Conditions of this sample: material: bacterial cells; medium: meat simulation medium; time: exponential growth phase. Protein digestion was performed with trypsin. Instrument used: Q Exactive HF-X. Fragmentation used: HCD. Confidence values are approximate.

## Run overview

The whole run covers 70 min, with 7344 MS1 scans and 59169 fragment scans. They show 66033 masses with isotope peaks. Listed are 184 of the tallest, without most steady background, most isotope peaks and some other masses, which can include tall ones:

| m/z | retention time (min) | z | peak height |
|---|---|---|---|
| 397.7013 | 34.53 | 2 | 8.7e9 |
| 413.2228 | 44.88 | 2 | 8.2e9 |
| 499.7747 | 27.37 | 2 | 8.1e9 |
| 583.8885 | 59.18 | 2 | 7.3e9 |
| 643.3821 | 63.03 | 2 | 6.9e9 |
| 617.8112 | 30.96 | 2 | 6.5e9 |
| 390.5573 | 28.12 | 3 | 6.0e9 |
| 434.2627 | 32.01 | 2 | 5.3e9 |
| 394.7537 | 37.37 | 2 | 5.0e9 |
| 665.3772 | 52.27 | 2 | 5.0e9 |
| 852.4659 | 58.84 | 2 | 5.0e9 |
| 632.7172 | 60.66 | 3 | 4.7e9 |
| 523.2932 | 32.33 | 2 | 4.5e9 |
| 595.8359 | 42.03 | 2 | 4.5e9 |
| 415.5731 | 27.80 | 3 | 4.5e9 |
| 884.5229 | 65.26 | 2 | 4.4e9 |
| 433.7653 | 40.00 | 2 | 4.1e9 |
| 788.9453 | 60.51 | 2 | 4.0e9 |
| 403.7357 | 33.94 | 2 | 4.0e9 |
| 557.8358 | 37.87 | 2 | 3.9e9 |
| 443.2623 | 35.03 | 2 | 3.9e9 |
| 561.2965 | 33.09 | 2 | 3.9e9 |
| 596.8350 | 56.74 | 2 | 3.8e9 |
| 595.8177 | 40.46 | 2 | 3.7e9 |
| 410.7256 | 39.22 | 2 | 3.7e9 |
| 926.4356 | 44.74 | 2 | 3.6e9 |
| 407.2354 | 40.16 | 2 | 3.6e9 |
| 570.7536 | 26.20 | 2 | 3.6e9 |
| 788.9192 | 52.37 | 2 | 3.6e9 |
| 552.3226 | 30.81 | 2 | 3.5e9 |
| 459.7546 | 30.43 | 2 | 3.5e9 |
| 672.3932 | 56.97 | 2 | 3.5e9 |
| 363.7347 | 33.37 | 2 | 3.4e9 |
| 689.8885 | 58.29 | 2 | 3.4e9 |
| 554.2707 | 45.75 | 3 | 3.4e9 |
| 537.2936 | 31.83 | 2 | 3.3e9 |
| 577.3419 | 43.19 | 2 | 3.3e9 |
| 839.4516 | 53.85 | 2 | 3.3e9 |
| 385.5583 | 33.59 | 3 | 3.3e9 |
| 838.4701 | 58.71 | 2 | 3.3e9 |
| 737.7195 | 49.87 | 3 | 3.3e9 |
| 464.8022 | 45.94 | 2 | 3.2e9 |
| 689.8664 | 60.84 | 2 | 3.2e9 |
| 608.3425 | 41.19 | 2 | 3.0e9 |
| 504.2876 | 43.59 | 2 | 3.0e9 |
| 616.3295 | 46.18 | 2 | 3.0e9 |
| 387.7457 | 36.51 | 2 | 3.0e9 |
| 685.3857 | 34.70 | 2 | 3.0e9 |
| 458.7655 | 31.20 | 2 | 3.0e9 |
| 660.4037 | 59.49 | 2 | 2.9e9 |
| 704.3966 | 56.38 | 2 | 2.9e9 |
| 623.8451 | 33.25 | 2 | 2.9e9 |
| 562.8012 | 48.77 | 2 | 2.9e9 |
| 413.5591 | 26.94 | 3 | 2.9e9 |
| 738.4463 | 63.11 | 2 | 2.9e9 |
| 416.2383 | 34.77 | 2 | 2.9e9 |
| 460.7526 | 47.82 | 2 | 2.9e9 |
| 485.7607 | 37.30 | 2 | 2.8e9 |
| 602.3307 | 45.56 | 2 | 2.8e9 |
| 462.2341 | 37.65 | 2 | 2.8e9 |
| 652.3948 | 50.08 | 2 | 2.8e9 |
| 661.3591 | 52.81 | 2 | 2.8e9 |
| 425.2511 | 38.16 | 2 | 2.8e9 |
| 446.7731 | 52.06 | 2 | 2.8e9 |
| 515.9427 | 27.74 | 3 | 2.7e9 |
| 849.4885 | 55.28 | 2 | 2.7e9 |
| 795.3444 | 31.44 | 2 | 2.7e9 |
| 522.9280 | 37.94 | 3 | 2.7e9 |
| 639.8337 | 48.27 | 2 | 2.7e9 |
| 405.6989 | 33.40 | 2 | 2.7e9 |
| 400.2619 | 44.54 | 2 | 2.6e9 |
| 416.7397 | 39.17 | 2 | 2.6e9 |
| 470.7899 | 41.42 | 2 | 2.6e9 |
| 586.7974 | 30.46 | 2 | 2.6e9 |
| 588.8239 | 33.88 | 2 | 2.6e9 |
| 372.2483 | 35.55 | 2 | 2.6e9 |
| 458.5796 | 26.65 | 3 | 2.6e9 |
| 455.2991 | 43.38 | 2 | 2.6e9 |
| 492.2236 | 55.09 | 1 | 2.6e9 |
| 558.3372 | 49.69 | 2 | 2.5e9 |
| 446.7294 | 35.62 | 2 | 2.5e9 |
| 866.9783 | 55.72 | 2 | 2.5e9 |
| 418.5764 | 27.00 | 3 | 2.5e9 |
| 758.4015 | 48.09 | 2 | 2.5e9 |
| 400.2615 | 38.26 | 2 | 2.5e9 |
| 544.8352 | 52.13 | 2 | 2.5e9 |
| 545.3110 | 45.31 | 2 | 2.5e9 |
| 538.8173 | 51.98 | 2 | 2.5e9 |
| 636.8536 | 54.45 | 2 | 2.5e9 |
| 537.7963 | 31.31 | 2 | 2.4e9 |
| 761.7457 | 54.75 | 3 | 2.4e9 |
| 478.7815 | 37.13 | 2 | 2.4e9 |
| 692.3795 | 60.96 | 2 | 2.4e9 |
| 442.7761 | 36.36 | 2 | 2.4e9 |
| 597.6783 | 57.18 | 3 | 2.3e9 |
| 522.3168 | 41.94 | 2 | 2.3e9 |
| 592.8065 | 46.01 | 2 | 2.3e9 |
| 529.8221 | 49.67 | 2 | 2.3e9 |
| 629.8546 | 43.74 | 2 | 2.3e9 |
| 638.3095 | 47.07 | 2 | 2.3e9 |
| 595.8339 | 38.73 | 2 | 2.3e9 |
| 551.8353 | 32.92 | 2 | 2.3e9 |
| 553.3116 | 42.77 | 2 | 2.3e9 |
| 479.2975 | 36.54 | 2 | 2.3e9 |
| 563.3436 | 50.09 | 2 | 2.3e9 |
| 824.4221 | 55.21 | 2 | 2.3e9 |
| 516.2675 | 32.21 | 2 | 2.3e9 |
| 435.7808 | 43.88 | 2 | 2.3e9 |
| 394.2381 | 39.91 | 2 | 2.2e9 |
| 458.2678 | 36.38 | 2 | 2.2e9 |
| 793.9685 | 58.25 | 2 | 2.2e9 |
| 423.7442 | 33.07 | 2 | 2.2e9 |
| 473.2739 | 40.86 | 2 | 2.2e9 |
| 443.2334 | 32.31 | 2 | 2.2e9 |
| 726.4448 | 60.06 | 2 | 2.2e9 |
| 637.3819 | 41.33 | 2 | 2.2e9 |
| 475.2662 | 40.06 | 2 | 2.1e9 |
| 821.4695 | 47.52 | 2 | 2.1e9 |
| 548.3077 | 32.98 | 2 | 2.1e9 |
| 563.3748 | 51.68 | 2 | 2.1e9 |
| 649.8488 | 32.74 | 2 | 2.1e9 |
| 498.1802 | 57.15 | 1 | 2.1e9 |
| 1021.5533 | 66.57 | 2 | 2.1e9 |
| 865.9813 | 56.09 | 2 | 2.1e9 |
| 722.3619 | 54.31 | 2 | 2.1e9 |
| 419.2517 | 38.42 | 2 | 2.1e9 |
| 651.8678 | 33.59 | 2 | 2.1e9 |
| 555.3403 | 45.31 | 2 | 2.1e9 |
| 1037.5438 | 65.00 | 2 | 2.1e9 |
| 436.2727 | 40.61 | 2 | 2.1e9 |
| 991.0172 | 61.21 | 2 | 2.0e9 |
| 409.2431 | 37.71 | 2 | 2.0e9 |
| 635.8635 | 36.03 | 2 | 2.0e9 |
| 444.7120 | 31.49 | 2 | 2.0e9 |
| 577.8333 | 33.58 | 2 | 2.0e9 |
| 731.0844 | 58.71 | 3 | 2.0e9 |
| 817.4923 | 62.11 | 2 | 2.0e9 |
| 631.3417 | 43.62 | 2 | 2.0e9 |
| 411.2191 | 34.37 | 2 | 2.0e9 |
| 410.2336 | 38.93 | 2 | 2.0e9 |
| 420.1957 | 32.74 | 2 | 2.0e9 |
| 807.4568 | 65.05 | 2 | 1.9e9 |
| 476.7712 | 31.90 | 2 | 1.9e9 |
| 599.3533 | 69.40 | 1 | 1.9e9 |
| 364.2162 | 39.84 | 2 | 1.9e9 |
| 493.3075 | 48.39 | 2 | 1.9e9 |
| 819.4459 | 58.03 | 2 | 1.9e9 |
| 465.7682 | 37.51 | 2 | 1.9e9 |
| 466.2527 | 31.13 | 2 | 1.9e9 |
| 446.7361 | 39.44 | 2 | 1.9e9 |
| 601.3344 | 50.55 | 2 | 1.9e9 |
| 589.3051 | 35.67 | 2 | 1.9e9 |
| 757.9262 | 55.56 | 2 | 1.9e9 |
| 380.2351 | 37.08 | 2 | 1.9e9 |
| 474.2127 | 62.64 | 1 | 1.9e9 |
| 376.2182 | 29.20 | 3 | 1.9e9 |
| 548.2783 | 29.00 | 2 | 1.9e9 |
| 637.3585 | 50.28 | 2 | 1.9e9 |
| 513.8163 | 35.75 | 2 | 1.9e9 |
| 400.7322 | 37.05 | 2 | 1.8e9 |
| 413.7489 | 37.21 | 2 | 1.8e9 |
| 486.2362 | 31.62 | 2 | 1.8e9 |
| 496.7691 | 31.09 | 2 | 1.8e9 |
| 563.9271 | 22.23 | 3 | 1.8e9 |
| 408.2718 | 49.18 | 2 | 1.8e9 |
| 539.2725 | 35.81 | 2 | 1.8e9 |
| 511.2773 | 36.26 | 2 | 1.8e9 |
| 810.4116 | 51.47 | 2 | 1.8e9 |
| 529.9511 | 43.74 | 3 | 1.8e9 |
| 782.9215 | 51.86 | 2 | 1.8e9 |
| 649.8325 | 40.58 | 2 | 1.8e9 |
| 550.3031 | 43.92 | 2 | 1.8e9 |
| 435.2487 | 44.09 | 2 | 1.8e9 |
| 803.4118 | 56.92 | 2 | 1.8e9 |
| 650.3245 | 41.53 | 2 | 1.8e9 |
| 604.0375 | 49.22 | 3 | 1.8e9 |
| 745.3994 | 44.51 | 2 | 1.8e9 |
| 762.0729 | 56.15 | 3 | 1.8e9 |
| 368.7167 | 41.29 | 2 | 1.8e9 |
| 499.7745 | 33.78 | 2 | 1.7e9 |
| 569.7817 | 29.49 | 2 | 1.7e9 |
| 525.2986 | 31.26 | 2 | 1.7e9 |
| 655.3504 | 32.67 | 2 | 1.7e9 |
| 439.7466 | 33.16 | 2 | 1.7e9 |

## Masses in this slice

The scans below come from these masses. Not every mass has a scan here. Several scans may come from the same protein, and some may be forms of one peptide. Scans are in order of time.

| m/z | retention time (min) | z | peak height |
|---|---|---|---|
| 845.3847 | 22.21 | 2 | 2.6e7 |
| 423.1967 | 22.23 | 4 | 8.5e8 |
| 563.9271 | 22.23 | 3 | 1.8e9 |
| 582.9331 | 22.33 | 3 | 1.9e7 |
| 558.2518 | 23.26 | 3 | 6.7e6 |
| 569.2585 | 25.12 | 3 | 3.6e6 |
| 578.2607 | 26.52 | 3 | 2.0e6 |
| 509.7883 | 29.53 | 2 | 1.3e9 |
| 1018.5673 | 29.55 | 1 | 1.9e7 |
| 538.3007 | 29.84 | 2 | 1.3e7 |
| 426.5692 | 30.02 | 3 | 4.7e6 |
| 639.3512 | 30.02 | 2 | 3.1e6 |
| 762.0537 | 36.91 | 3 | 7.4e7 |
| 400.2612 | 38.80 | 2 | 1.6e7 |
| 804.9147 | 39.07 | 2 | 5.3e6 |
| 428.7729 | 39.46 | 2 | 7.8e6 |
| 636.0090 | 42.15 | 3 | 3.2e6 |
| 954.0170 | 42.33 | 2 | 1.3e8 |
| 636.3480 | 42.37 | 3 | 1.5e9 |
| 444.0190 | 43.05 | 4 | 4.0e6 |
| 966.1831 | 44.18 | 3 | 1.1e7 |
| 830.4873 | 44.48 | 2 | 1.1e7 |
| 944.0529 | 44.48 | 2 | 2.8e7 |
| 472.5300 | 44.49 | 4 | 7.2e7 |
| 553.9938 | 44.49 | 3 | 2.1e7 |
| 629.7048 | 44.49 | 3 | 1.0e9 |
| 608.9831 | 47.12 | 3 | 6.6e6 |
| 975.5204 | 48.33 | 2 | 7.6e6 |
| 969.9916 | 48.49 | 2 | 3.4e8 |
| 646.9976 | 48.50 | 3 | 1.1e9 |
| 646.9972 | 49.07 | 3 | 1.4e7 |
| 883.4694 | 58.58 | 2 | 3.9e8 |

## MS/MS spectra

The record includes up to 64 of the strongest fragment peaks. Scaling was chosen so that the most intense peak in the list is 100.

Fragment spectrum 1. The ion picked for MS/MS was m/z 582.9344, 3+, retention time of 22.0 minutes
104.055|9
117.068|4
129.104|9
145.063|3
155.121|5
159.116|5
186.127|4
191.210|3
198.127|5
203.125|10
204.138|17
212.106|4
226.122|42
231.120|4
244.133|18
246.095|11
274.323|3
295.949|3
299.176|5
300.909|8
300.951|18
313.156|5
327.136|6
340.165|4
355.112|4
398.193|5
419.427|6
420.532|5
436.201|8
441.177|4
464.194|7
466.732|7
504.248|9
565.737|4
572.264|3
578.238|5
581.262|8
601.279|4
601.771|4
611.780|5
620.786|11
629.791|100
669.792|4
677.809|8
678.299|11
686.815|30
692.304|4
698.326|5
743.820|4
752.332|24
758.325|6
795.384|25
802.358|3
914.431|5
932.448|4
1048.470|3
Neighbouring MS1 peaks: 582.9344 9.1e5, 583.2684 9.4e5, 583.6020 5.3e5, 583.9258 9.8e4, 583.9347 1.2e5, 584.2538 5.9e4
Hits: {"GSVMNPNDHPH(cam)GGGEGK": "fair, 70%"}
Marked peaks: [(104.055, "immonium M"), (117.068, "a2+"), (129.104, "y1-H2O+"), (145.063, "b2+"), (186.127, "y2-H2O+"), (203.125, "int VM-CO"), (204.138, "y2+"), (212.106, "int NP"), (226.122, "b3-H2O+"), (231.120, "int VM"), (244.133, "b3+"), (246.095, "int MN"), (327.136, "int PND"), (398.193, "y8++"), (441.177, "int NPND"), (464.194, "int PNDH"), (466.732, "y9++"), (504.248, "y6+"), (572.264, "y11-H2O++"), (581.262, "y11++"), (620.786, "y12-H2O++"), (629.791, "y12++"), (677.809, "y13-H2O++"), (678.299, "y13-NH3++"), (686.815, "y13++"), (698.326, "y7+"), (743.820, "y14-NH3++"), (752.332, "y14++"), (795.384, "y8+"), (914.431, "y9-H2O+"), (932.448, "y9+")]

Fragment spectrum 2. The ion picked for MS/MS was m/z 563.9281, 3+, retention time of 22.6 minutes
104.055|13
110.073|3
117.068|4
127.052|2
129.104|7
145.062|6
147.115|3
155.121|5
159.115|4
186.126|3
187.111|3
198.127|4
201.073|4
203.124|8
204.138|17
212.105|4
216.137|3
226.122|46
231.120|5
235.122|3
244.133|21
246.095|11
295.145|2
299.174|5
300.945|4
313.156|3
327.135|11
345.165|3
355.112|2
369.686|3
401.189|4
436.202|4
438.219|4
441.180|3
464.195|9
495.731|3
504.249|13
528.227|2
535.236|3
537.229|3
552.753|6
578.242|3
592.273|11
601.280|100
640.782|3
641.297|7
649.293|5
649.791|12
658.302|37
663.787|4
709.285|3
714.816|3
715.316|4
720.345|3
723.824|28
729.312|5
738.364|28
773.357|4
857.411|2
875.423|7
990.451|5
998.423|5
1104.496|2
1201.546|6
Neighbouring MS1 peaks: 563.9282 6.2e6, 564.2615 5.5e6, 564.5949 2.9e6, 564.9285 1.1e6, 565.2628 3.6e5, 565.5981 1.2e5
Hits: {"GSVMNPNDHPHGGGEGK": "firm, 99%"}
Marked peaks: [(104.055, "immonium M"), (110.073, "immonium H"), (117.068, "a2+"), (127.052, "b2-H2O+"), (129.104, "y1-H2O+"), (145.062, "b2+"), (147.115, "y1+"), (186.126, "y2-H2O+"), (187.111, "y2-NH3+"), (203.124, "int VM-CO"), (204.138, "y2+"), (212.105, "int NP"), (216.137, "a3+"), (226.122, "b3-H2O+"), (231.120, "int VM"), (235.122, "int HP"), (244.133, "b3+"), (246.095, "int MN"), (327.135, "int PND"), (345.165, "int VMN"), (369.686, "y8++"), (438.219, "y9++"), (441.180, "int NPND"), (464.195, "int PNDH"), (495.731, "y10++"), (504.249, "y6+"), (535.236, "int PHGGGE"), (552.753, "y11++"), (592.273, "y12-H2O++"), (601.280, "y12++"), (649.293, "y13-H2O++"), (649.791, "y13-NH3++"), (658.302, "y13++"), (714.816, "y14-H2O++"), (715.316, "y14-NH3++"), (723.824, "y14++"), (738.364, "y8+"), (773.357, "y15++"), (857.411, "y9-H2O+"), (875.423, "y9+"), (990.451, "y10+"), (1104.496, "y11+"), (1201.546, "y12+")]

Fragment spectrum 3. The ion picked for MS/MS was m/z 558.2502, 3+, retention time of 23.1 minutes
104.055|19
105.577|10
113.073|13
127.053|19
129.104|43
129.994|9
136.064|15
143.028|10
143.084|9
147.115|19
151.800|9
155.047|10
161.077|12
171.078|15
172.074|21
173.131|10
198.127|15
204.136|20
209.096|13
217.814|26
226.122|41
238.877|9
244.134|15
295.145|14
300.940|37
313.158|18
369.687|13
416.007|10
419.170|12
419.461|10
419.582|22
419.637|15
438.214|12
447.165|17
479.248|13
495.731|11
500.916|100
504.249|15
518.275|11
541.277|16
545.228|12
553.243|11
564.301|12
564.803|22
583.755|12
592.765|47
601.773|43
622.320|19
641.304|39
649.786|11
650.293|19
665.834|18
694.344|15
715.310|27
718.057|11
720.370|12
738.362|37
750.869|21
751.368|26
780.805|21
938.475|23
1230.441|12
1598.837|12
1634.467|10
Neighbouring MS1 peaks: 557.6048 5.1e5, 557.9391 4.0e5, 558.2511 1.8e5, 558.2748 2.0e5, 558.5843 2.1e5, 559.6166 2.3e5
Relative to scan 2, this peptide measures about 17.03 Da lighter. The peaks in common include scan 2's b3+, y1+, y2+, y6+, y8+, y8++, y9++ and y10++. Moved by the same mass, divided by the ion's charge: that scan's y12++ to 592.765, y13++ to 649.786, y14++ to 715.310.
Hits: {"GSVMNPN(-nh3)DHPHGGGEGK": "fair, 70%"}
Marked peaks: [(104.055, "immonium M"), (127.053, "b2-H2O+"), (129.104, "y1-H2O+"), (147.115, "y1+"), (172.074, "int GGG"), (204.136, "y2+"), (226.122, "b3-H2O+"), (244.134, "b3+"), (369.687, "y8++"), (438.214, "y9++"), (447.165, "int PN(-nh3)DH"), (495.731, "y10++"), (504.249, "y6+"), (583.755, "y12-H2O++"), (592.765, "y12++"), (641.304, "y7+"), (649.786, "y13++"), (715.310, "y14++"), (738.362, "y8+")]

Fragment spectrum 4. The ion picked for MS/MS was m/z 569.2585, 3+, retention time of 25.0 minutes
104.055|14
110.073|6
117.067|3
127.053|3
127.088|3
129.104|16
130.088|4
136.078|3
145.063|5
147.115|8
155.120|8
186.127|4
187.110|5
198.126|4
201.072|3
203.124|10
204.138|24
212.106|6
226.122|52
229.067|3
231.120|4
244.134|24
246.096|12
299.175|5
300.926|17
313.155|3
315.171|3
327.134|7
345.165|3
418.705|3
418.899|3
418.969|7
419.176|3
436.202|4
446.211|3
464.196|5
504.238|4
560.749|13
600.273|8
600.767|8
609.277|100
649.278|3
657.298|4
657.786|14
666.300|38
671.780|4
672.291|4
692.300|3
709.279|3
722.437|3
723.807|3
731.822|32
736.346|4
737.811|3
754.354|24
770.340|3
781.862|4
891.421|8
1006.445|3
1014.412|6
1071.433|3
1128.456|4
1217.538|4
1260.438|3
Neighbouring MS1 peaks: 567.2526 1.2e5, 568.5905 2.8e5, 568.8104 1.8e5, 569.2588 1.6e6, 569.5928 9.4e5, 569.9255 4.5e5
Relative to scan 2, this peptide measures about 15.99 Da heavier. The peaks in common include scan 2's b2+, b3+, y1+ and y2+. Shifted by that mass, divided by the ion's charge: scan 2's y8+ to 754.354, y9+ to 891.421, y9++ to 446.211, y10+ to 1006.445, y11++ to 560.749.
Hits: {"GSVMNPNDHPH(ox)GGGEGK": "fair, 70%"}
Marked peaks: [(104.055, "immonium M"), (110.073, "immonium H"), (117.067, "a2+"), (127.053, "b2-H2O+"), (129.104, "y1-H2O+"), (130.088, "y1-NH3+"), (145.063, "b2+"), (147.115, "y1+"), (186.127, "y2-H2O+"), (187.110, "y2-NH3+"), (203.124, "int VM-CO"), (204.138, "y2+"), (212.106, "int NP"), (226.122, "b3-H2O+"), (231.120, "int VM"), (244.134, "b3+"), (246.096, "int MN"), (315.171, "y3-H2O+"), (327.134, "int PND"), (345.165, "int VMN"), (446.211, "y9++"), (464.196, "int PNDH"), (560.749, "y11++"), (600.273, "y12-H2O++"), (600.767, "y12-NH3++"), (609.277, "y12++"), (657.298, "y7+"), (657.786, "y13-NH3++"), (666.300, "y13++"), (731.822, "y14++"), (736.346, "y8-H2O+"), (754.354, "y8+"), (891.421, "y9+"), (1006.445, "y10+"), (1217.538, "y12+")]

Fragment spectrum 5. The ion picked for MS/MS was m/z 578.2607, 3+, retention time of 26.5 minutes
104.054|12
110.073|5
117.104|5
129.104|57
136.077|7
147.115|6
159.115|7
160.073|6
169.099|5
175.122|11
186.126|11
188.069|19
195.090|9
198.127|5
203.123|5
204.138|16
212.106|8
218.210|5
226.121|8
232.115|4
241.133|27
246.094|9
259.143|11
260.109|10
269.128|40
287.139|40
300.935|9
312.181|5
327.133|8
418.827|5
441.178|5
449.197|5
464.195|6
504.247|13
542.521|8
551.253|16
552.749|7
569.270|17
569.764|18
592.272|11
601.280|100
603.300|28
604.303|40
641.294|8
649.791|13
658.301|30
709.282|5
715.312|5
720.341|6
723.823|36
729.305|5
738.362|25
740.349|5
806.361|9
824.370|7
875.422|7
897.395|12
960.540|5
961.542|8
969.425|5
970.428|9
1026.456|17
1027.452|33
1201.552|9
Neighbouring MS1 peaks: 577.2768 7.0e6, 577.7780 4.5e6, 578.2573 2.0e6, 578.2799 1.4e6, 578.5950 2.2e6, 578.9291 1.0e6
Compared with scan 2, this peptide measures about 43.00 Da heavier. Shared peaks include scan 2's y6+, y8+, y9+, y11++, y12+, y12++, y13++ and y14++. Shifted by that mass: scan 2's b3+ to 287.139.
Hits: {"(carb)-GSVMNPNDHPHGGGEGK": "fair, 80%"}
Marked peaks: [(104.054, "immonium M"), (110.073, "immonium H"), (129.104, "y1-H2O+"), (147.115, "y1+"), (160.073, "a2+"), (186.126, "y2-H2O+"), (188.069, "b2+"), (195.090, "int HG"), (204.138, "y2+"), (212.106, "int NP"), (246.094, "int MN"), (259.143, "a3+"), (269.128, "b3-H2O+"), (287.139, "b3+"), (327.133, "int PND"), (441.178, "int NPND"), (464.195, "int PNDH"), (504.247, "y6+"), (552.749, "y11++"), (592.272, "y12-H2O++"), (601.280, "y12++"), (649.791, "y13-NH3++"), (658.301, "y13++"), (715.312, "y14-NH3++"), (723.823, "y14++"), (738.362, "y8+"), (875.422, "y9+"), (1201.552, "y12+")]

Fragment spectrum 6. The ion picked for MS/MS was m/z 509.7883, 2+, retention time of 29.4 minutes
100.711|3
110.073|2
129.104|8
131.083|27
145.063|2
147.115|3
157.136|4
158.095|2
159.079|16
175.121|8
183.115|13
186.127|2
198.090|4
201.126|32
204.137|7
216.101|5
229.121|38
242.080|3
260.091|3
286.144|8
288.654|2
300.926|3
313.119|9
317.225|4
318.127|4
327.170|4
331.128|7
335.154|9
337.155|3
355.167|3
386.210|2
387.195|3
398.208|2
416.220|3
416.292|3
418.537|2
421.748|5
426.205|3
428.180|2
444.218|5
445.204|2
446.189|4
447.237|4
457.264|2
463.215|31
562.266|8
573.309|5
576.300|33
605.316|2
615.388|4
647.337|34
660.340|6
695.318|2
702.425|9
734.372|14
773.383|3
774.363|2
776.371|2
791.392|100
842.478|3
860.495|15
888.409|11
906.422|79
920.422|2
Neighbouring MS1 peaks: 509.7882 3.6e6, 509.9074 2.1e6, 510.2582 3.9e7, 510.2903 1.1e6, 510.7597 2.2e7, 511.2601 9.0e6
Hits: {"SAGTSAQVLGK": "firm, 99%"}
Marked peaks: [(129.104, "y1-H2O+"), (131.083, "a2+"), (147.115, "y1+"), (159.079, "b2+"), (186.127, "y2-H2O+"), (198.090, "b3-H2O+"), (204.137, "y2+"), (216.101, "b3+"), (317.225, "y3+"), (416.292, "y4+"), (421.748, "y9-H2O++"), (457.264, "y10-H2O++"), (615.388, "y6+"), (702.425, "y7+"), (842.478, "y9-H2O+"), (860.495, "y9+")]

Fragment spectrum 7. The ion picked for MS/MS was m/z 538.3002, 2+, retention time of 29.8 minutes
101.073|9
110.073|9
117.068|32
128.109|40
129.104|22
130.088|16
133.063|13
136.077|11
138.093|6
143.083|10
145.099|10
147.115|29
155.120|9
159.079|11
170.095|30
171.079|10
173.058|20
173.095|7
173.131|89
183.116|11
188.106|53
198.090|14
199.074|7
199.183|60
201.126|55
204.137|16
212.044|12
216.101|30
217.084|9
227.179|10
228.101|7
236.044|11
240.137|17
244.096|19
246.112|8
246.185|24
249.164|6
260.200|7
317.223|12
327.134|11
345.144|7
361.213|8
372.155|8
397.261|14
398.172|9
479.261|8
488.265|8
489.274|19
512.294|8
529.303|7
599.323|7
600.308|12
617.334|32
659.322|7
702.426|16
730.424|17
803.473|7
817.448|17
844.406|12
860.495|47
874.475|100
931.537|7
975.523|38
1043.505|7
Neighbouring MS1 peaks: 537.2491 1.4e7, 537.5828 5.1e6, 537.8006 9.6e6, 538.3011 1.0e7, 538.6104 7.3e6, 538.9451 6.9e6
Relative to scan 6, this peptide measures about 57.02 Da heavier. Recurring here: that scan's y1+, y2+, y3+, y7+ and y9+. Moved by the same mass: that scan's b2+ to 216.101.
Hits: {"(cam)-SAGTSAQVLGK": "fair, 80%"}
Marked peaks: [(101.073, "immonium Q"), (117.068, "a1+"), (129.104, "y1-H2O+"), (130.088, "y1-NH3+"), (147.115, "y1+"), (188.106, "a2+"), (198.090, "b2-H2O+"), (204.137, "y2+"), (216.101, "b2+"), (228.101, "int GTS-H2O"), (246.112, "int GTS"), (317.223, "y3+"), (702.426, "y7+"), (803.473, "y8+"), (860.495, "y9+"), (931.537, "y10+")]
Further peaks fit a co-eluting peptide: VTGSIQQDVK, charge 2, m/z 537.79; its peaks: b2+ 201.126, y2+ 246.185, y3+ 361.213, y4+ 489.274, y5+ 617.334, y6+ 730.424, y7+ 817.448, y8+ 874.475, y9+ 975.523

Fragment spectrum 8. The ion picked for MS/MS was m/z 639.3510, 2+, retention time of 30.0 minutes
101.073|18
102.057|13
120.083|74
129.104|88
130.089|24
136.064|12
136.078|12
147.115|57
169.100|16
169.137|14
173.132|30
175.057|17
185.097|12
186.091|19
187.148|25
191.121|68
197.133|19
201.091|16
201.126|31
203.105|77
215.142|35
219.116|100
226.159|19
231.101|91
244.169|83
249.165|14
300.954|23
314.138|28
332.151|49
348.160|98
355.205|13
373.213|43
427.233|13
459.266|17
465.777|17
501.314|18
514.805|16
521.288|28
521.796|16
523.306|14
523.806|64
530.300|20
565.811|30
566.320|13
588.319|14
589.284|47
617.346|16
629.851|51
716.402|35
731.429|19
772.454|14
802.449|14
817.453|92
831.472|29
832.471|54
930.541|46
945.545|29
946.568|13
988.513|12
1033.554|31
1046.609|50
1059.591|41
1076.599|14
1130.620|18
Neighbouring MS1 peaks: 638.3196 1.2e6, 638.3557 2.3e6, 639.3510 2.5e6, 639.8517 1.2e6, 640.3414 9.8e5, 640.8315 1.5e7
Hits: {"FAEITTNKPEK": "firm, 99%"}
Marked peaks: [(102.057, "immonium E"), (120.083, "immonium F"), (129.104, "y1-H2O+"), (130.089, "y1-NH3+"), (147.115, "y1+"), (191.121, "a2+"), (219.116, "b2+"), (348.160, "b3+"), (355.205, "y3-H2O+"), (373.213, "y3+"), (465.777, "y8++"), (501.314, "y4+"), (521.288, "y9-H2O++"), (530.300, "y9++"), (565.811, "y10++"), (716.402, "y6+"), (817.453, "y7+"), (930.541, "y8+"), (1059.591, "y9+"), (1130.620, "y10+")]

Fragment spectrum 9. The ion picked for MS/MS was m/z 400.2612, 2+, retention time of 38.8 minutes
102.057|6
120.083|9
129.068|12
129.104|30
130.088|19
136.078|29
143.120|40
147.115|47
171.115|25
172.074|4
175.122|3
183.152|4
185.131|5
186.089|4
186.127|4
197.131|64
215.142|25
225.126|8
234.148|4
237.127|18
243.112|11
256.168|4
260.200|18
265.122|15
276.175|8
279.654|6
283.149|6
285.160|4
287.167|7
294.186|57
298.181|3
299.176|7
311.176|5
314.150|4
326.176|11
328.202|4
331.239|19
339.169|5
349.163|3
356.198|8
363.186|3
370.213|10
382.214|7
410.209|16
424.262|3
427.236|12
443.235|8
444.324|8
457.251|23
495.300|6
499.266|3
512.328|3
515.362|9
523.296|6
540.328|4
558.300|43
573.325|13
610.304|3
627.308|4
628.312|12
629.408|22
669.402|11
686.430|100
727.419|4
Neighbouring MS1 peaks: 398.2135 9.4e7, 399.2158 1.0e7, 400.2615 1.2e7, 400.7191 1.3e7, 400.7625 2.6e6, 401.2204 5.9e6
Hits: {"IGNALALK": "firm, 99%"}
Marked peaks: [(129.104, "y1-H2O+"), (130.088, "y1-NH3+"), (143.120, "a2+"), (147.115, "y1+"), (171.115, "b2+"), (243.112, "int GNA"), (256.168, "int ALA"), (260.200, "y2+"), (285.160, "b3+"), (299.176, "int NAL"), (328.202, "a4+"), (331.239, "y3+"), (339.169, "b4-NH3+"), (356.198, "b4+"), (370.213, "int NALA"), (444.324, "y4+"), (515.362, "y5+"), (523.296, "b6-NH3+"), (629.408, "y6+"), (669.402, "y7-NH3+"), (686.430, "y7+")]

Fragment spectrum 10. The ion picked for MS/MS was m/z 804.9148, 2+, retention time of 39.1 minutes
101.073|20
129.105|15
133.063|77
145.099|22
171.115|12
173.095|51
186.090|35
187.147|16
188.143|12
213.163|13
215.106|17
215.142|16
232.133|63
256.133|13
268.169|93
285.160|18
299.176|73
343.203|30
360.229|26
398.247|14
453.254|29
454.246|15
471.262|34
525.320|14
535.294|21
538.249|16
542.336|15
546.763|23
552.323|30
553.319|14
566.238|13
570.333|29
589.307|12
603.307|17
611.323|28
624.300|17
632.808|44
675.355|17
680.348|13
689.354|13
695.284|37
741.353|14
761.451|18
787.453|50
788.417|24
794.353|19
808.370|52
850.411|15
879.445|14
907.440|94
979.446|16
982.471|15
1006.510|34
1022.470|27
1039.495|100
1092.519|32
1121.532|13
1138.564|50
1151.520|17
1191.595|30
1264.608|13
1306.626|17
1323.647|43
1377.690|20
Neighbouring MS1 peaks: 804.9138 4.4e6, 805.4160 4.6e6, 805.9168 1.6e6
Hits: {"ATIGQVGNEQHELVN": "firm, 99%"}
Marked peaks: [(101.073, "immonium Q"), (133.063, "y1+"), (145.099, "a2+"), (171.115, "int IG"), (173.095, "b2+"), (186.090, "int GQ"), (187.147, "int TI-CO"), (213.163, "int LV"), (215.106, "y2-NH3+"), (215.142, "int TI"), (232.133, "y2+"), (268.169, "b3-H2O+"), (285.160, "int GQV"), (299.176, "int IGQ"), (343.203, "b4+"), (398.247, "int IGQV"), (453.254, "b5-H2O+"), (471.262, "b5+"), (542.336, "a6+"), (552.323, "b6-H2O+"), (570.333, "b6+"), (611.323, "y5+"), (624.300, "b12-NH3++"), (632.808, "b12++"), (680.348, "b13-H2O++"), (689.354, "b13++"), (850.411, "y7-H2O+"), (982.471, "y8+"), (1022.470, "y9-NH3+"), (1039.495, "y9+"), (1121.532, "y10-NH3+"), (1138.564, "y10+"), (1264.608, "b12+"), (1306.626, "y12-NH3+"), (1323.647, "y12+"), (1377.690, "b13+")]

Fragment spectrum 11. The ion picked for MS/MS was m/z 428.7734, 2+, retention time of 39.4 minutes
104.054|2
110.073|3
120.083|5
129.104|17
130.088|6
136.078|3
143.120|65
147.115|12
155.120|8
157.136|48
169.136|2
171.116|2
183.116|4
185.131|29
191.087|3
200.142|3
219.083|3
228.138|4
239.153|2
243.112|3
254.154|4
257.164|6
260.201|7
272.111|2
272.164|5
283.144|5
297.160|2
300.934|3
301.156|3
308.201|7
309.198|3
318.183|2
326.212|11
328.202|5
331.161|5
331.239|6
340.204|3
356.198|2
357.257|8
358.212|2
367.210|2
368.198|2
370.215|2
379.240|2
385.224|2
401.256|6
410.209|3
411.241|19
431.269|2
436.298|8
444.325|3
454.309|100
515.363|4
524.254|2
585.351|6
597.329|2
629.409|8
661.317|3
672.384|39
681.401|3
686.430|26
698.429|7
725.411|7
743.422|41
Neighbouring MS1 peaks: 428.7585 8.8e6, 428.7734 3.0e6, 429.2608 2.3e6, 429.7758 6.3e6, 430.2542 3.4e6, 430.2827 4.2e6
Against scan 9, this peptide measures about 57.02 Da heavier. Recurring here: scan 9's y1+, y2+, y3+, y4+, y5+, y6+ and y7+. Moved by the same mass: scan 9's b2+ to 228.138.
Hits: {"(cam)-IGNALALK": "good, 90%"}
Marked peaks: [(129.104, "y1-H2O+"), (130.088, "y1-NH3+"), (143.120, "a1+"), (147.115, "y1+"), (171.116, "b1+"), (200.142, "a2+"), (228.138, "b2+"), (243.112, "int GNA"), (260.201, "y2+"), (331.239, "y3+"), (356.198, "int GNAL"), (370.215, "int NALA"), (444.325, "y4+"), (515.363, "y5+"), (629.409, "y6+"), (686.430, "y7+")]

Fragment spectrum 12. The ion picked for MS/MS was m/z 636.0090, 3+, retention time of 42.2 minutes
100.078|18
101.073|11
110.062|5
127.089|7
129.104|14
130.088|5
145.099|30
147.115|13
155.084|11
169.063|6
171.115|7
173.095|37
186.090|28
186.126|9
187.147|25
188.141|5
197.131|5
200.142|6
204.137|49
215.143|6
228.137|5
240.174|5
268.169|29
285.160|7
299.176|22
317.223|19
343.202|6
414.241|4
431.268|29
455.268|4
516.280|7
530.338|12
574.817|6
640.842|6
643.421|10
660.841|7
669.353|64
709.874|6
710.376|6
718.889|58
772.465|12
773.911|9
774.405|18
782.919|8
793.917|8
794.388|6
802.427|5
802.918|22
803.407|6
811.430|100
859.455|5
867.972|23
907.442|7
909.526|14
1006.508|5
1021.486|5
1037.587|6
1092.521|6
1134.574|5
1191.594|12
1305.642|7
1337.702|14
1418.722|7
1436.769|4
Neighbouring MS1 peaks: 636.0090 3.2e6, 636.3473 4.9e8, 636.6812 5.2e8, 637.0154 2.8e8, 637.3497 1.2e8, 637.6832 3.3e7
Hits: {"GQVGNEQHELVNIGKAGR": "firm, 99%"}
Marked peaks: [(101.073, "immonium Q"), (169.063, "b2-NH3+"), (186.090, "b2+"), (285.160, "b3+"), (709.874, "b13++"), (710.376, "b13++ 13C"), (773.911, "y14-H2O++"), (774.405, "y14-NH3++"), (782.919, "y14++"), (793.917, "b15-NH3++"), (802.427, "b15++"), (802.918, "y15-NH3++"), (811.430, "y15++"), (1092.521, "b10+"), (1191.594, "b11+"), (1305.642, "b12+"), (1418.722, "b13+")]

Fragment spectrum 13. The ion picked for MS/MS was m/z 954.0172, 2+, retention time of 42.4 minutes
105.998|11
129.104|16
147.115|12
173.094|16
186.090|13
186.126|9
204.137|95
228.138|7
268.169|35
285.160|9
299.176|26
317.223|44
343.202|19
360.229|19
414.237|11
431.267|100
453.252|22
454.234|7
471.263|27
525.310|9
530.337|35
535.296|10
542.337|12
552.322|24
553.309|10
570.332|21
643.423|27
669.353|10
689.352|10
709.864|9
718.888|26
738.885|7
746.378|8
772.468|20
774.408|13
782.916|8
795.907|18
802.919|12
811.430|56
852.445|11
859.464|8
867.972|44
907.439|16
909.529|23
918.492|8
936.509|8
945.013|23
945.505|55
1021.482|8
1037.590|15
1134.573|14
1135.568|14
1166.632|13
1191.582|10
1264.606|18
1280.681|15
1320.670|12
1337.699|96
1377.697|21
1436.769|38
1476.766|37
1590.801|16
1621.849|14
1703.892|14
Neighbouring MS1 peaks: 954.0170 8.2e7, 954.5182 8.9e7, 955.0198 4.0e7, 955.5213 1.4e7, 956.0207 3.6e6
Against scan 10, the neutral mass is about 298.20 Da heavier. Recurring here: that scan's b2+, b4+, b5+, b6+, b12+, b13+ and b13++. Moved by the same mass: scan 10's y1+ to 431.267 (y4+ here), y2+ to 530.337 (y5+ here), y5+ to 909.529 (y8+ here), y8+ to 1280.681 (y11+ here), y9+ to 1337.699 (y12+ here).
Hits: {"ATIGQVGNEQHELVNIGK": "firm, 99%"}
Marked peaks: [(129.104, "y1-H2O+"), (147.115, "y1+"), (173.094, "b2+"), (186.090, "int GQ"), (186.126, "y2-H2O+"), (204.137, "y2+"), (228.138, "int QV"), (268.169, "b3-H2O+"), (285.160, "int GQV"), (299.176, "int IGQ"), (317.223, "y3+"), (343.202, "b4+"), (414.237, "y4-NH3+"), (431.267, "y4+"), (453.252, "b5-H2O+"), (454.234, "b5-NH3+"), (471.263, "b5+"), (530.337, "y5+"), (542.337, "a6+"), (552.322, "b6-H2O+"), (553.309, "b6-NH3+"), (570.332, "b6+"), (643.423, "y6+"), (669.353, "y12++"), (689.352, "b13++"), (718.888, "y13++"), (738.885, "b14++"), (772.468, "y7+"), (774.408, "y14-NH3++"), (782.916, "y14++"), (795.907, "b15++"), (802.919, "y15-NH3++"), (811.430, "y15++"), (852.445, "b16++"), (859.464, "y16-NH3++"), (867.972, "y16++"), (909.529, "y8+"), (918.492, "y17++"), (945.013, "parent-H2O++"), (945.505, "parent-NH3++"), (1037.590, "y9+"), (1135.568, "b11+"), (1166.632, "y10+"), (1264.606, "b12+"), (1280.681, "y11+"), (1320.670, "y12-NH3+"), (1337.699, "y12+"), (1377.697, "b13+"), (1436.769, "y13+"), (1476.766, "b14+"), (1590.801, "b15+"), (1621.849, "y15+"), (1703.892, "b16+")]

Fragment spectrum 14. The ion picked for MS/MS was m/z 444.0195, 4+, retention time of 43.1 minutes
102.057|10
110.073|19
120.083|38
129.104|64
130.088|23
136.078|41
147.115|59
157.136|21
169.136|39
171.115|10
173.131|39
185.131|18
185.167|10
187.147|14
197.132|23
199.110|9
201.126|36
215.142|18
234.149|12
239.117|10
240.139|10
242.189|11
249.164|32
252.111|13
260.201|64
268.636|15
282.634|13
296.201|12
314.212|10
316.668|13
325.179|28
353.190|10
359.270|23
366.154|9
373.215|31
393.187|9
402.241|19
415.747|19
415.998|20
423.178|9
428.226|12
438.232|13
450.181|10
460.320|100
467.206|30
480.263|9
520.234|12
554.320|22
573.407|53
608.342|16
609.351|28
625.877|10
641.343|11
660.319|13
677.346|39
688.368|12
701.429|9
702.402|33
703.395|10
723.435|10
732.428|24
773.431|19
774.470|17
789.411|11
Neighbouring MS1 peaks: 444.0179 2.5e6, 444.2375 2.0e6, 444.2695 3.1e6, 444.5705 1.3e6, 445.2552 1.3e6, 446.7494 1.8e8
Hits: {"IPVGTVVHNIELKPEK": "fair, 80%"}
Marked peaks: [(102.057, "immonium E"), (110.073, "immonium H"), (129.104, "y1-H2O+"), (130.088, "y1-NH3+"), (147.115, "y1+"), (373.215, "y3+"), (415.747, "y15++++"), (415.998, "y15++++ 13C"), (554.320, "y9++"), (732.428, "y13++")]

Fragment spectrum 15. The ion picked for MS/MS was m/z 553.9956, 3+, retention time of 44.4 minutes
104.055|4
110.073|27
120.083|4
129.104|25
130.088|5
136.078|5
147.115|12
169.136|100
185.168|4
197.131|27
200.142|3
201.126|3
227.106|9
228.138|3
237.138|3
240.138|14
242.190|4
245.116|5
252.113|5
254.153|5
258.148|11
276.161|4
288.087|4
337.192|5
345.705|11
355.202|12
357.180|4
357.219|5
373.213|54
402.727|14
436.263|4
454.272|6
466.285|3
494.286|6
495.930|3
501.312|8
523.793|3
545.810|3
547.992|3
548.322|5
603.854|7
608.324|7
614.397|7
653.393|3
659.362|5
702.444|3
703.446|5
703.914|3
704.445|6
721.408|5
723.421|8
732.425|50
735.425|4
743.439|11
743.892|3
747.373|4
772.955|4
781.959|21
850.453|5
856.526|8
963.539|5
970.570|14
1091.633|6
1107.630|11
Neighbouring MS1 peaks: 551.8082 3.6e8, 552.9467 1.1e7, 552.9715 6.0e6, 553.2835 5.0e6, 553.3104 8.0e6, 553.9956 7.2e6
Hits: {"PVGTVVHNIELKPEK": "firm, 99%"}
Marked peaks: [(110.073, "immonium H"), (129.104, "y1-H2O+"), (130.088, "y1-NH3+"), (147.115, "y1+"), (169.136, "a2+"), (197.131, "b2+"), (200.142, "int NI-CO"), (201.126, "int TV"), (227.106, "int PE"), (228.138, "int NI"), (237.138, "int VH"), (242.190, "int LK"), (252.113, "int HN"), (254.153, "b3+"), (258.148, "y2-H2O+"), (276.161, "y2+"), (337.192, "b4-H2O+"), (345.705, "b7++"), (355.202, "b4+"), (357.180, "int NIE"), (357.219, "int VGTV"), (373.213, "y3+"), (402.727, "b8++"), (436.263, "b5-H2O+"), (454.272, "b5+"), (501.312, "y4+"), (523.793, "b10++"), (545.810, "y9-NH3++"), (547.992, "parent-H2O+++"), (548.322, "parent-NH3+++"), (603.854, "y10++"), (614.397, "y5+"), (653.393, "y11++"), (703.914, "y12++"), (723.421, "y13-H2O++"), (732.425, "y13++"), (743.439, "y6+"), (772.955, "y14-H2O++"), (781.959, "y14++"), (856.526, "y7+"), (970.570, "y8+"), (1107.630, "y9+")]

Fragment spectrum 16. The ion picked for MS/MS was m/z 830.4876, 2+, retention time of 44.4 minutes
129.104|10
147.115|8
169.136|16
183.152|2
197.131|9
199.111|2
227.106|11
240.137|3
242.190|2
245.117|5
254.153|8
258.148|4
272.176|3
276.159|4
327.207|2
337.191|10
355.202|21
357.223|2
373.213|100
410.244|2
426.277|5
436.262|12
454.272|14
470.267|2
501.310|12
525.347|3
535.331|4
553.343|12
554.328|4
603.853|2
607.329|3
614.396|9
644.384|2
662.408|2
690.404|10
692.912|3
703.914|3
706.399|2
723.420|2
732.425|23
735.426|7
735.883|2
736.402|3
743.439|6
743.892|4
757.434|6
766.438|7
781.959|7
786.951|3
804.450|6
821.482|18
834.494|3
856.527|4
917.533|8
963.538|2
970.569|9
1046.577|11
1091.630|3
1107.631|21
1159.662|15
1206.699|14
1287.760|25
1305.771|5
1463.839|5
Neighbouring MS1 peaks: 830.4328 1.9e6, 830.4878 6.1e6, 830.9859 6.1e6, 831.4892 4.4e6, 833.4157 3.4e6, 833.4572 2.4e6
The same neutral mass as scan 15, in a different charge state and at about the same time. Recurring here: scan 15's y6+, y7+, y8+, y9+, y10++, y12++, y13++ and y14++.
Hits: {"PVGTVVHNIELKPEK": "firm, 99%"}
Marked peaks: [(129.104, "y1-H2O+"), (147.115, "y1+"), (169.136, "a2+"), (197.131, "b2+"), (199.111, "int PE-CO"), (227.106, "int PE"), (242.190, "int LK"), (254.153, "b3+"), (258.148, "y2-H2O+"), (276.159, "y2+"), (327.207, "a4+"), (337.191, "b4-H2O+"), (355.202, "b4+"), (373.213, "y3+"), (426.277, "a5+"), (436.262, "b5-H2O+"), (454.272, "b5+"), (470.267, "int NIEL"), (501.310, "y4+"), (525.347, "a6+"), (535.331, "b6-H2O+"), (553.343, "b6+"), (603.853, "y10++"), (614.396, "y5+"), (644.384, "b12++"), (662.408, "a7+"), (690.404, "b7+"), (692.912, "b13++"), (703.914, "y12++"), (723.420, "y13-H2O++"), (732.425, "y13++"), (743.439, "y6+"), (757.434, "b14++"), (781.959, "y14++"), (804.450, "b8+"), (821.482, "parent-H2O++"), (856.527, "y7+"), (917.533, "b9+"), (970.569, "y8+"), (1046.577, "b10+"), (1107.631, "y9+"), (1159.662, "b11+"), (1206.699, "y10+"), (1287.760, "b12+"), (1305.771, "y11+"), (1463.839, "y13+")]

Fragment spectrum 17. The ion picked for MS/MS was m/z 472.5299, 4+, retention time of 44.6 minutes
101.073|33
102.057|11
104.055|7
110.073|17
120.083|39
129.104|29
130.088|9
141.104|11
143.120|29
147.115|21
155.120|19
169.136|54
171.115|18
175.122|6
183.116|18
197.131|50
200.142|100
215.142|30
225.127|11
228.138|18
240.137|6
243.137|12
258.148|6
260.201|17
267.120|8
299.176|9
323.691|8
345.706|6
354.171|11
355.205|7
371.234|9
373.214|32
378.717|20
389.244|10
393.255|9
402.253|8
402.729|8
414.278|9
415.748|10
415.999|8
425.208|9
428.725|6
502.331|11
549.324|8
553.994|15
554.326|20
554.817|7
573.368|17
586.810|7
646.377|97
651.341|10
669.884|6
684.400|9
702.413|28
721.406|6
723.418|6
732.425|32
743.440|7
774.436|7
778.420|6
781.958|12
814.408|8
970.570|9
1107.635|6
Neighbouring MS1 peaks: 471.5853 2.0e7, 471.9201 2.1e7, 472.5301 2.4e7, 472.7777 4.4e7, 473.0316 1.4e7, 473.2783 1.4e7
Against scan 15, the neutral mass is about 227.13 Da heavier. The two peak together, so the shorter may have broken off the longer in the ion source. Shared peaks include that scan's y1+, y3+, y6+, y8+, y9+, y13++ and y14++.
Hits: {"NIPVGTVVHNIELKPEK": "firm, 99%"}
Marked peaks: [(102.057, "immonium E"), (110.073, "immonium H"), (129.104, "y1-H2O+"), (130.088, "y1-NH3+"), (147.115, "y1+"), (200.142, "a2+"), (228.138, "b2+"), (258.148, "y2-H2O+"), (355.205, "y3-H2O+"), (371.234, "int ELK"), (373.214, "y3+"), (415.748, "y15++++"), (415.999, "y15++++ 13C"), (553.994, "y15+++"), (554.326, "y9++"), (723.418, "y13-H2O++"), (732.425, "y13++"), (743.440, "y6+"), (781.958, "y14++"), (970.570, "y8+"), (1107.635, "y9+")]
Further peaks fit a co-eluting peptide: GLQPFGGIR, charge 2, m/z 472.78; its peaks: b2+ 171.115, y1+ 175.122, b3+ 299.176, y4+ 402.253, y5+ 549.324, y6+ 646.377, y7+ 774.436

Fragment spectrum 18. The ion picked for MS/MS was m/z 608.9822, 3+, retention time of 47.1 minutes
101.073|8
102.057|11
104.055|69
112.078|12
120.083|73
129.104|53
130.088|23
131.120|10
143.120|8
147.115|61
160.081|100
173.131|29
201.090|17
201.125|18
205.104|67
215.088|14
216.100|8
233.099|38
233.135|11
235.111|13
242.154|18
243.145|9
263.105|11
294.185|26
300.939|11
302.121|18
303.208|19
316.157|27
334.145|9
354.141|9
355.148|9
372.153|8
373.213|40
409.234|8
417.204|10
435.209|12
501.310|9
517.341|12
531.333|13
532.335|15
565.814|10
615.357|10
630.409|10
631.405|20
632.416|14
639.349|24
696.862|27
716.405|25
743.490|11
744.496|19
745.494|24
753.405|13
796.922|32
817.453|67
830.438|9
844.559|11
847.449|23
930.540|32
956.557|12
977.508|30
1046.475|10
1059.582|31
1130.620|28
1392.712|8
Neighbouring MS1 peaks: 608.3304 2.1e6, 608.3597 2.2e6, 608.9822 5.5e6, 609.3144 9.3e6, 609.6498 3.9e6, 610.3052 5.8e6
Against scan 8, the neutral mass is about 547.24 Da heavier. Recurring here: that scan's y3+, y4+, y6+, y7+, y8+, y9+, y10+ and y10++.
Hits: {"MTSLDFAEITTNKPEK": "firm, 99%"}
Marked peaks: [(102.057, "immonium E"), (104.055, "immonium M"), (120.083, "immonium F"), (129.104, "y1-H2O+"), (130.088, "y1-NH3+"), (147.115, "y1+"), (173.131, "int SL-CO"), (201.090, "int AE"), (201.125, "int SL"), (205.104, "a2+"), (215.088, "b2-H2O+"), (216.100, "int TN"), (233.099, "b2+"), (235.111, "int DF-CO"), (242.154, "y4-H2O++"), (263.105, "int DF"), (302.121, "b3-H2O+"), (316.157, "int SLD"), (334.145, "int DFA"), (373.213, "y3+"), (409.234, "y7++"), (417.204, "int TSLD"), (501.310, "y4+"), (565.814, "y10++"), (615.357, "y5+"), (639.349, "y11++"), (696.862, "y12++"), (716.405, "y6+"), (753.405, "y13++"), (796.922, "y14++"), (817.453, "y7+"), (847.449, "y15++"), (930.540, "y8+"), (1059.582, "y9+"), (1130.620, "y10+"), (1392.712, "y12+")]

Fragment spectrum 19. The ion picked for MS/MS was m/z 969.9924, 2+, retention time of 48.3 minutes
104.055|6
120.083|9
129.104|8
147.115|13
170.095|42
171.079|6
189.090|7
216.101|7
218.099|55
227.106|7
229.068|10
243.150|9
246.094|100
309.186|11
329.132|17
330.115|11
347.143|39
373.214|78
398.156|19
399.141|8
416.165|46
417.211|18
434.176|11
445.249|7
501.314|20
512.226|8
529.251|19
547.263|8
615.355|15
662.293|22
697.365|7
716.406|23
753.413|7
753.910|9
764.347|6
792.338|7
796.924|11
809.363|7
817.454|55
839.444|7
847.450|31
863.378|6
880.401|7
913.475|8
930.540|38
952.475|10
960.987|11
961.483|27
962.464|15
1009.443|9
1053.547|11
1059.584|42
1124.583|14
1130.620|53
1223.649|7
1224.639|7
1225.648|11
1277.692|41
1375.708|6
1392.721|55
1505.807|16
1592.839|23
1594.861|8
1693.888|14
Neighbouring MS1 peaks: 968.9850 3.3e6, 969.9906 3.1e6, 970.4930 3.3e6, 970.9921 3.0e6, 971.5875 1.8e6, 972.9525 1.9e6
Relative to scan 18, this peptide measures about 114.05 Da heavier. The peaks in common include that scan's y7+, y8+, y9+, y10+, y12+, y13++, y14++ and y15++. Moved by the same mass: scan 18's b2+ to 347.143 (b3+ here).
Hits: {"NMTSLDFAEITTNKPEK": "firm, 99%"}
Marked peaks: [(104.055, "immonium M"), (120.083, "immonium F"), (129.104, "y1-H2O+"), (147.115, "y1+"), (171.079, "int TS-H2O"), (189.090, "int TS"), (216.101, "int TN"), (218.099, "a2+"), (227.106, "int PE"), (229.068, "b2-NH3+"), (243.150, "int NK"), (246.094, "b2+"), (329.132, "b3-H2O+"), (330.115, "b3-NH3+"), (347.143, "b3+"), (373.214, "y3+"), (416.165, "b4-H2O+"), (434.176, "b4+"), (445.249, "int TTNK"), (501.314, "y4+"), (529.251, "b5-H2O+"), (547.263, "b5+"), (615.355, "y5+"), (662.293, "b6+"), (716.406, "y6+"), (753.413, "y13++"), (753.910, "y13++ 13C"), (792.338, "b7-NH3+"), (796.924, "y14++"), (809.363, "b7+"), (817.454, "y7+"), (847.450, "y15++"), (863.378, "b8-NH3+"), (880.401, "b8+"), (930.540, "y8+"), (960.987, "parent-H2O++"), (961.483, "parent-NH3++"), (1009.443, "b9+"), (1059.584, "y9+"), (1130.620, "y10+"), (1277.692, "y11+"), (1392.721, "y12+"), (1505.807, "y13+"), (1592.839, "y14+"), (1693.888, "y15+")]

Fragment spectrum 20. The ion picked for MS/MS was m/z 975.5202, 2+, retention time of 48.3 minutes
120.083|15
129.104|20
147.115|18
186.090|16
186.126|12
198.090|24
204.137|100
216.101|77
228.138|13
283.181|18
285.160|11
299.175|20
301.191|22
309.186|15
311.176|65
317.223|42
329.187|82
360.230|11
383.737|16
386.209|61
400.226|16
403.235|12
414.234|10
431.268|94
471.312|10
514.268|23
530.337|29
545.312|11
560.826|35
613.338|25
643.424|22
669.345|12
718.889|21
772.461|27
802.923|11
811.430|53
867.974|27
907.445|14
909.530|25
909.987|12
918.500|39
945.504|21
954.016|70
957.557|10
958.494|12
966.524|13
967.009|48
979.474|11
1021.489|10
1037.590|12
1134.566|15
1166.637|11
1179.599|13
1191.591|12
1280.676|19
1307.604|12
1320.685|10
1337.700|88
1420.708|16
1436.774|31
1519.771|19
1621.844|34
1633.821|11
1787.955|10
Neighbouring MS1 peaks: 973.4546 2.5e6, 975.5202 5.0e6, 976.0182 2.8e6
Against scan 13, this peptide measures about 43.01 Da heavier. The peaks in common include that scan's y11+, y12+, y13+, y13++, y15+, y15++, y16++ and y17++. Shifted by that mass: that scan's b2+ to 216.101, b4+ to 386.209, b5+ to 514.268, b6+ to 613.338, b12+ to 1307.604.
Hits: {"(carb)-ATIGQVGNEQHELVNIGK": "good, 90%"}
Marked peaks: [(129.104, "y1-H2O+"), (147.115, "y1+"), (186.090, "int GQ"), (186.126, "y2-H2O+"), (198.090, "b2-H2O+"), (204.137, "y2+"), (216.101, "b2+"), (228.138, "int QV"), (285.160, "int GQV"), (299.175, "int IGQ"), (301.191, "a3+"), (311.176, "b3-H2O+"), (317.223, "y3+"), (329.187, "b3+"), (386.209, "b4+"), (400.226, "int TIGQ"), (431.268, "y4+"), (514.268, "b5+"), (530.337, "y5+"), (613.338, "b6+"), (643.424, "y6+"), (718.889, "y13++"), (772.461, "y7+"), (802.923, "y15-NH3++"), (811.430, "y15++"), (867.974, "y16++"), (909.530, "y8+"), (909.987, "y17-NH3++"), (918.500, "y17++"), (966.524, "parent-H2O++"), (967.009, "parent-NH3++"), (1037.590, "y9+"), (1166.637, "y10+"), (1280.676, "y11+"), (1307.604, "b12+"), (1320.685, "y12-NH3+"), (1337.700, "y12+"), (1420.708, "b13+"), (1436.774, "y13+"), (1519.771, "b14+"), (1621.844, "y15+"), (1633.821, "b15+")]

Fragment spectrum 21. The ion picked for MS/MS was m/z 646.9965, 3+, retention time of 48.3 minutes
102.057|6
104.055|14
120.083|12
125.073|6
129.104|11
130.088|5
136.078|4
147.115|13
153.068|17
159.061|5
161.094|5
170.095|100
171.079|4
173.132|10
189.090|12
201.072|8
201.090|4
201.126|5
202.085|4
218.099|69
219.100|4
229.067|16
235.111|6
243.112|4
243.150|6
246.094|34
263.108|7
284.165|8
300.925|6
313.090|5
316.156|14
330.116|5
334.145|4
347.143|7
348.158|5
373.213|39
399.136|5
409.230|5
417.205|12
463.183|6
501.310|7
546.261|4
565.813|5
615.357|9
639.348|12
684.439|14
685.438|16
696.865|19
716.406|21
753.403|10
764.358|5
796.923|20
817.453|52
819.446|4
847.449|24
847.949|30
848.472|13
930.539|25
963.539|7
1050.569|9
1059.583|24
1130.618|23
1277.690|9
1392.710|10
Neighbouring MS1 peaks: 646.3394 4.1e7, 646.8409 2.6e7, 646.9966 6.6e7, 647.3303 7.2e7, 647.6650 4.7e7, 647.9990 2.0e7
The same neutral mass as scan 19, in a different charge state and at about the same time. Recurring here: scan 19's y8+, y9+, y10+, y11+, y12+, y13++, y14++ and y15++.
Hits: {"NMTSLDFAEITTNKPEK": "firm, 99%"}
Marked peaks: [(102.057, "immonium E"), (104.055, "immonium M"), (120.083, "immonium F"), (129.104, "y1-H2O+"), (130.088, "y1-NH3+"), (147.115, "y1+"), (161.094, "int TS-CO"), (171.079, "int TS-H2O"), (173.132, "int SL-CO"), (189.090, "int TS"), (201.090, "int AE"), (201.126, "int SL"), (218.099, "a2+"), (219.100, "a2+ 13C"), (229.067, "b2-NH3+"), (235.111, "int DF-CO"), (243.150, "int NK"), (246.094, "b2+"), (263.108, "int DF"), (316.156, "int SLD"), (330.116, "b3-NH3+"), (334.145, "int DFA"), (347.143, "b3+"), (348.158, "int FAE"), (373.213, "y3+"), (409.230, "y7++"), (417.205, "int TSLD"), (501.310, "y4+"), (565.813, "y10++"), (615.357, "y5+"), (639.348, "y11++"), (696.865, "y12++"), (716.406, "y6+"), (753.403, "y13++"), (796.923, "y14++"), (817.453, "y7+"), (847.449, "y15++"), (847.949, "y15++ 13C"), (930.539, "y8+"), (1059.583, "y9+"), (1130.618, "y10+"), (1277.690, "y11+"), (1392.710, "y12+")]

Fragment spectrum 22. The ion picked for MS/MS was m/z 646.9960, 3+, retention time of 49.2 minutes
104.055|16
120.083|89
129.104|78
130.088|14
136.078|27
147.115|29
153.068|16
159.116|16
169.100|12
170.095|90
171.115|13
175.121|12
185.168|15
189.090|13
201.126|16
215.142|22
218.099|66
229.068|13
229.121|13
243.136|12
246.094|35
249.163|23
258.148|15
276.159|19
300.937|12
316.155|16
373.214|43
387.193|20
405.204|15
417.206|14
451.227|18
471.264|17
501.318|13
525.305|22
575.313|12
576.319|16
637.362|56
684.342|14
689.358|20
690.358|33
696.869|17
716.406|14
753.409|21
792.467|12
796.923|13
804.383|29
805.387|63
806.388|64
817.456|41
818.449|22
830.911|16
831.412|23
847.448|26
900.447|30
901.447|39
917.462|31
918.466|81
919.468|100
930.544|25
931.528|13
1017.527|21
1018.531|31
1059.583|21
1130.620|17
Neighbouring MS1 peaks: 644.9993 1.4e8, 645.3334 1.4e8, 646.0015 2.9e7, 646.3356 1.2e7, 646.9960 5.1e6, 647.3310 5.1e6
The same precursor as scan 21. Shared peaks include scan 21's y7+, y8+, y9+, y10+, y12++, y13++, y14++ and y15++.
Hits: {"NMTSLDFAEITTNKPEK": "firm, 99%"}
Marked peaks: [(104.055, "immonium M"), (120.083, "immonium F"), (129.104, "y1-H2O+"), (130.088, "y1-NH3+"), (147.115, "y1+"), (218.099, "a2+"), (229.068, "b2-NH3+"), (246.094, "b2+"), (258.148, "y2-H2O+"), (276.159, "y2+"), (316.155, "int SLD"), (373.214, "y3+"), (417.206, "int TSLD"), (696.869, "y12++"), (716.406, "y6+"), (753.409, "y13++"), (796.923, "y14++"), (817.456, "y7+"), (847.448, "y15++"), (930.544, "y8+"), (1059.583, "y9+"), (1130.620, "y10+")]

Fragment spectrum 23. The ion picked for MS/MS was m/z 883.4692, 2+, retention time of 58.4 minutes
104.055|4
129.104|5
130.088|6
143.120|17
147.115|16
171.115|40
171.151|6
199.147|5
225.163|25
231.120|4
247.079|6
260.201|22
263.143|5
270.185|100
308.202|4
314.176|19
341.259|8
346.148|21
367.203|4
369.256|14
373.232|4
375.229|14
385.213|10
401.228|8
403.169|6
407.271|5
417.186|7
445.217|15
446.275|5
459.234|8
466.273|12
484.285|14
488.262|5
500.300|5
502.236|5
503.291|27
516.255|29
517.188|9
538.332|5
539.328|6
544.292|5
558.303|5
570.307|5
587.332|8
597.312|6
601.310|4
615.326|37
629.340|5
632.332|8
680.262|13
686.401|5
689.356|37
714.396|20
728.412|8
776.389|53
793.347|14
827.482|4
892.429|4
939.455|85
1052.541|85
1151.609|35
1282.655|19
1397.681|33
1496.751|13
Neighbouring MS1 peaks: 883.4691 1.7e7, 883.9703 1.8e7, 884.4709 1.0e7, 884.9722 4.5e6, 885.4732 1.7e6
Hits: {"GLVVDMVIYSGEGADIK": "firm, 99%"}
Marked peaks: [(104.055, "immonium M"), (129.104, "y1-H2O+"), (130.088, "y1-NH3+"), (143.120, "a2+"), (147.115, "y1+"), (171.115, "b2+"), (171.151, "int VV-CO"), (199.147, "int VV"), (231.120, "int MV"), (247.079, "int DM"), (260.201, "y2+"), (270.185, "b3+"), (314.176, "int VVD"), (341.259, "a4+"), (346.148, "int VDM"), (369.256, "b4+"), (375.229, "y3+"), (445.217, "int VVDM"), (459.234, "int DMVI"), (466.273, "b5-H2O+"), (484.285, "b5+"), (503.291, "y5+"), (587.332, "a6+"), (597.312, "b6-H2O+"), (615.326, "b6+"), (632.332, "y6+"), (686.401, "a7+"), (689.356, "y7+"), (714.396, "b7+"), (776.389, "y8+"), (827.482, "b8+"), (939.455, "y9+"), (1052.541, "y10+"), (1151.609, "y11+"), (1282.655, "y12+"), (1397.681, "y13+"), (1496.751, "y14+")]

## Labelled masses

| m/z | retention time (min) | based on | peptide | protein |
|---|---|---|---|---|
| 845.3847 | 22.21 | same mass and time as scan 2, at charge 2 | GSVMNPNDHPHGGGEGK | rplB |
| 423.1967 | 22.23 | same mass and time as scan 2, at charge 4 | GSVMNPNDHPHGGGEGK | rplB |
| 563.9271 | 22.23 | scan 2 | GSVMNPNDHPHGGGEGK | rplB |
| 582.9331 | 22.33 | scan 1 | GSVMNPNDHPH(cam)GGGEGK (uncertain) | rplB, if the peptide is right |
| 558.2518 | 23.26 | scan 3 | GSVMNPN(-nh3)DHPHGGGEGK (uncertain) | rplB, if the peptide is right |
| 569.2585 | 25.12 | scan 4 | GSVMNPNDHPH(ox)GGGEGK (uncertain) | rplB, if the peptide is right |
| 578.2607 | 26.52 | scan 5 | (carb)-GSVMNPNDHPHGGGEGK (uncertain) | rplB, if the peptide is right |
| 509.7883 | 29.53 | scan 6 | SAGTSAQVLGK | rplB |
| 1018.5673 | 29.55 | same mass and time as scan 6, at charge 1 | SAGTSAQVLGK | rplB |
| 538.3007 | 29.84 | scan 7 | (cam)-SAGTSAQVLGK (uncertain) | rplB, if the peptide is right |
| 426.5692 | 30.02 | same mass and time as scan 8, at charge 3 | FAEITTNKPEK | rplB |
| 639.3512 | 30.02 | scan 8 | FAEITTNKPEK | rplB |
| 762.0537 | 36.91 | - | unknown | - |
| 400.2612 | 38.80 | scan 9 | IGNALALK | rplB |
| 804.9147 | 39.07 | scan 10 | ATIGQVGNEQHELVN | rplB |
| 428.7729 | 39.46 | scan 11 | (cam)-IGNALALK | rplB |
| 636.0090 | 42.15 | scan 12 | GQVGNEQHELVNIGKAGR | rplB |
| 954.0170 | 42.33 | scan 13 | ATIGQVGNEQHELVNIGK | rplB |
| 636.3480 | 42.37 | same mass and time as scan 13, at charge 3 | ATIGQVGNEQHELVNIGK | rplB |
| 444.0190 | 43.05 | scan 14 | IPVGTVVHNIELKPEK (uncertain) | rplB, if the peptide is right |
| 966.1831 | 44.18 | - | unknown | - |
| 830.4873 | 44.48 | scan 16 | PVGTVVHNIELKPEK | rplB |
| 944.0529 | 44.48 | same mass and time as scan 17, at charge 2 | NIPVGTVVHNIELKPEK | rplB |
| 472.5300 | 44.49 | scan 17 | NIPVGTVVHNIELKPEK | rplB |
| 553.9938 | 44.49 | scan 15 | PVGTVVHNIELKPEK | rplB |
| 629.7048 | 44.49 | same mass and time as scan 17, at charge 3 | NIPVGTVVHNIELKPEK | rplB |
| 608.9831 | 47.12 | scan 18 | MTSLDFAEITTNKPEK | rplB |
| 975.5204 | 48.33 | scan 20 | (carb)-ATIGQVGNEQHELVNIGK | rplB |
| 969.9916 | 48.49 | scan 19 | NMTSLDFAEITTNKPEK | rplB |
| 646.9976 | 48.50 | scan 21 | NMTSLDFAEITTNKPEK | rplB |
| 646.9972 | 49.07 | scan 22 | NMTSLDFAEITTNKPEK | rplB |
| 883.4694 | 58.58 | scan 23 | GLVVDMVIYSGEGADIK | rplB |

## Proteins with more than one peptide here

- Scans 2, 6, 8, 9, 10, 11, 12, 13, 15, 16, 17, 18, 19, 20, 21, 22 and 23: 12 peptides of Large ribosomal subunit protein uL2 (rplB, A0A1D2JV97). These scans cover residues 15-31, 109-150, 157-167, 191-211 and 223-239 of its 277 residues. Scans 1, 3, 4, 5, 7 and 14 may belong here too.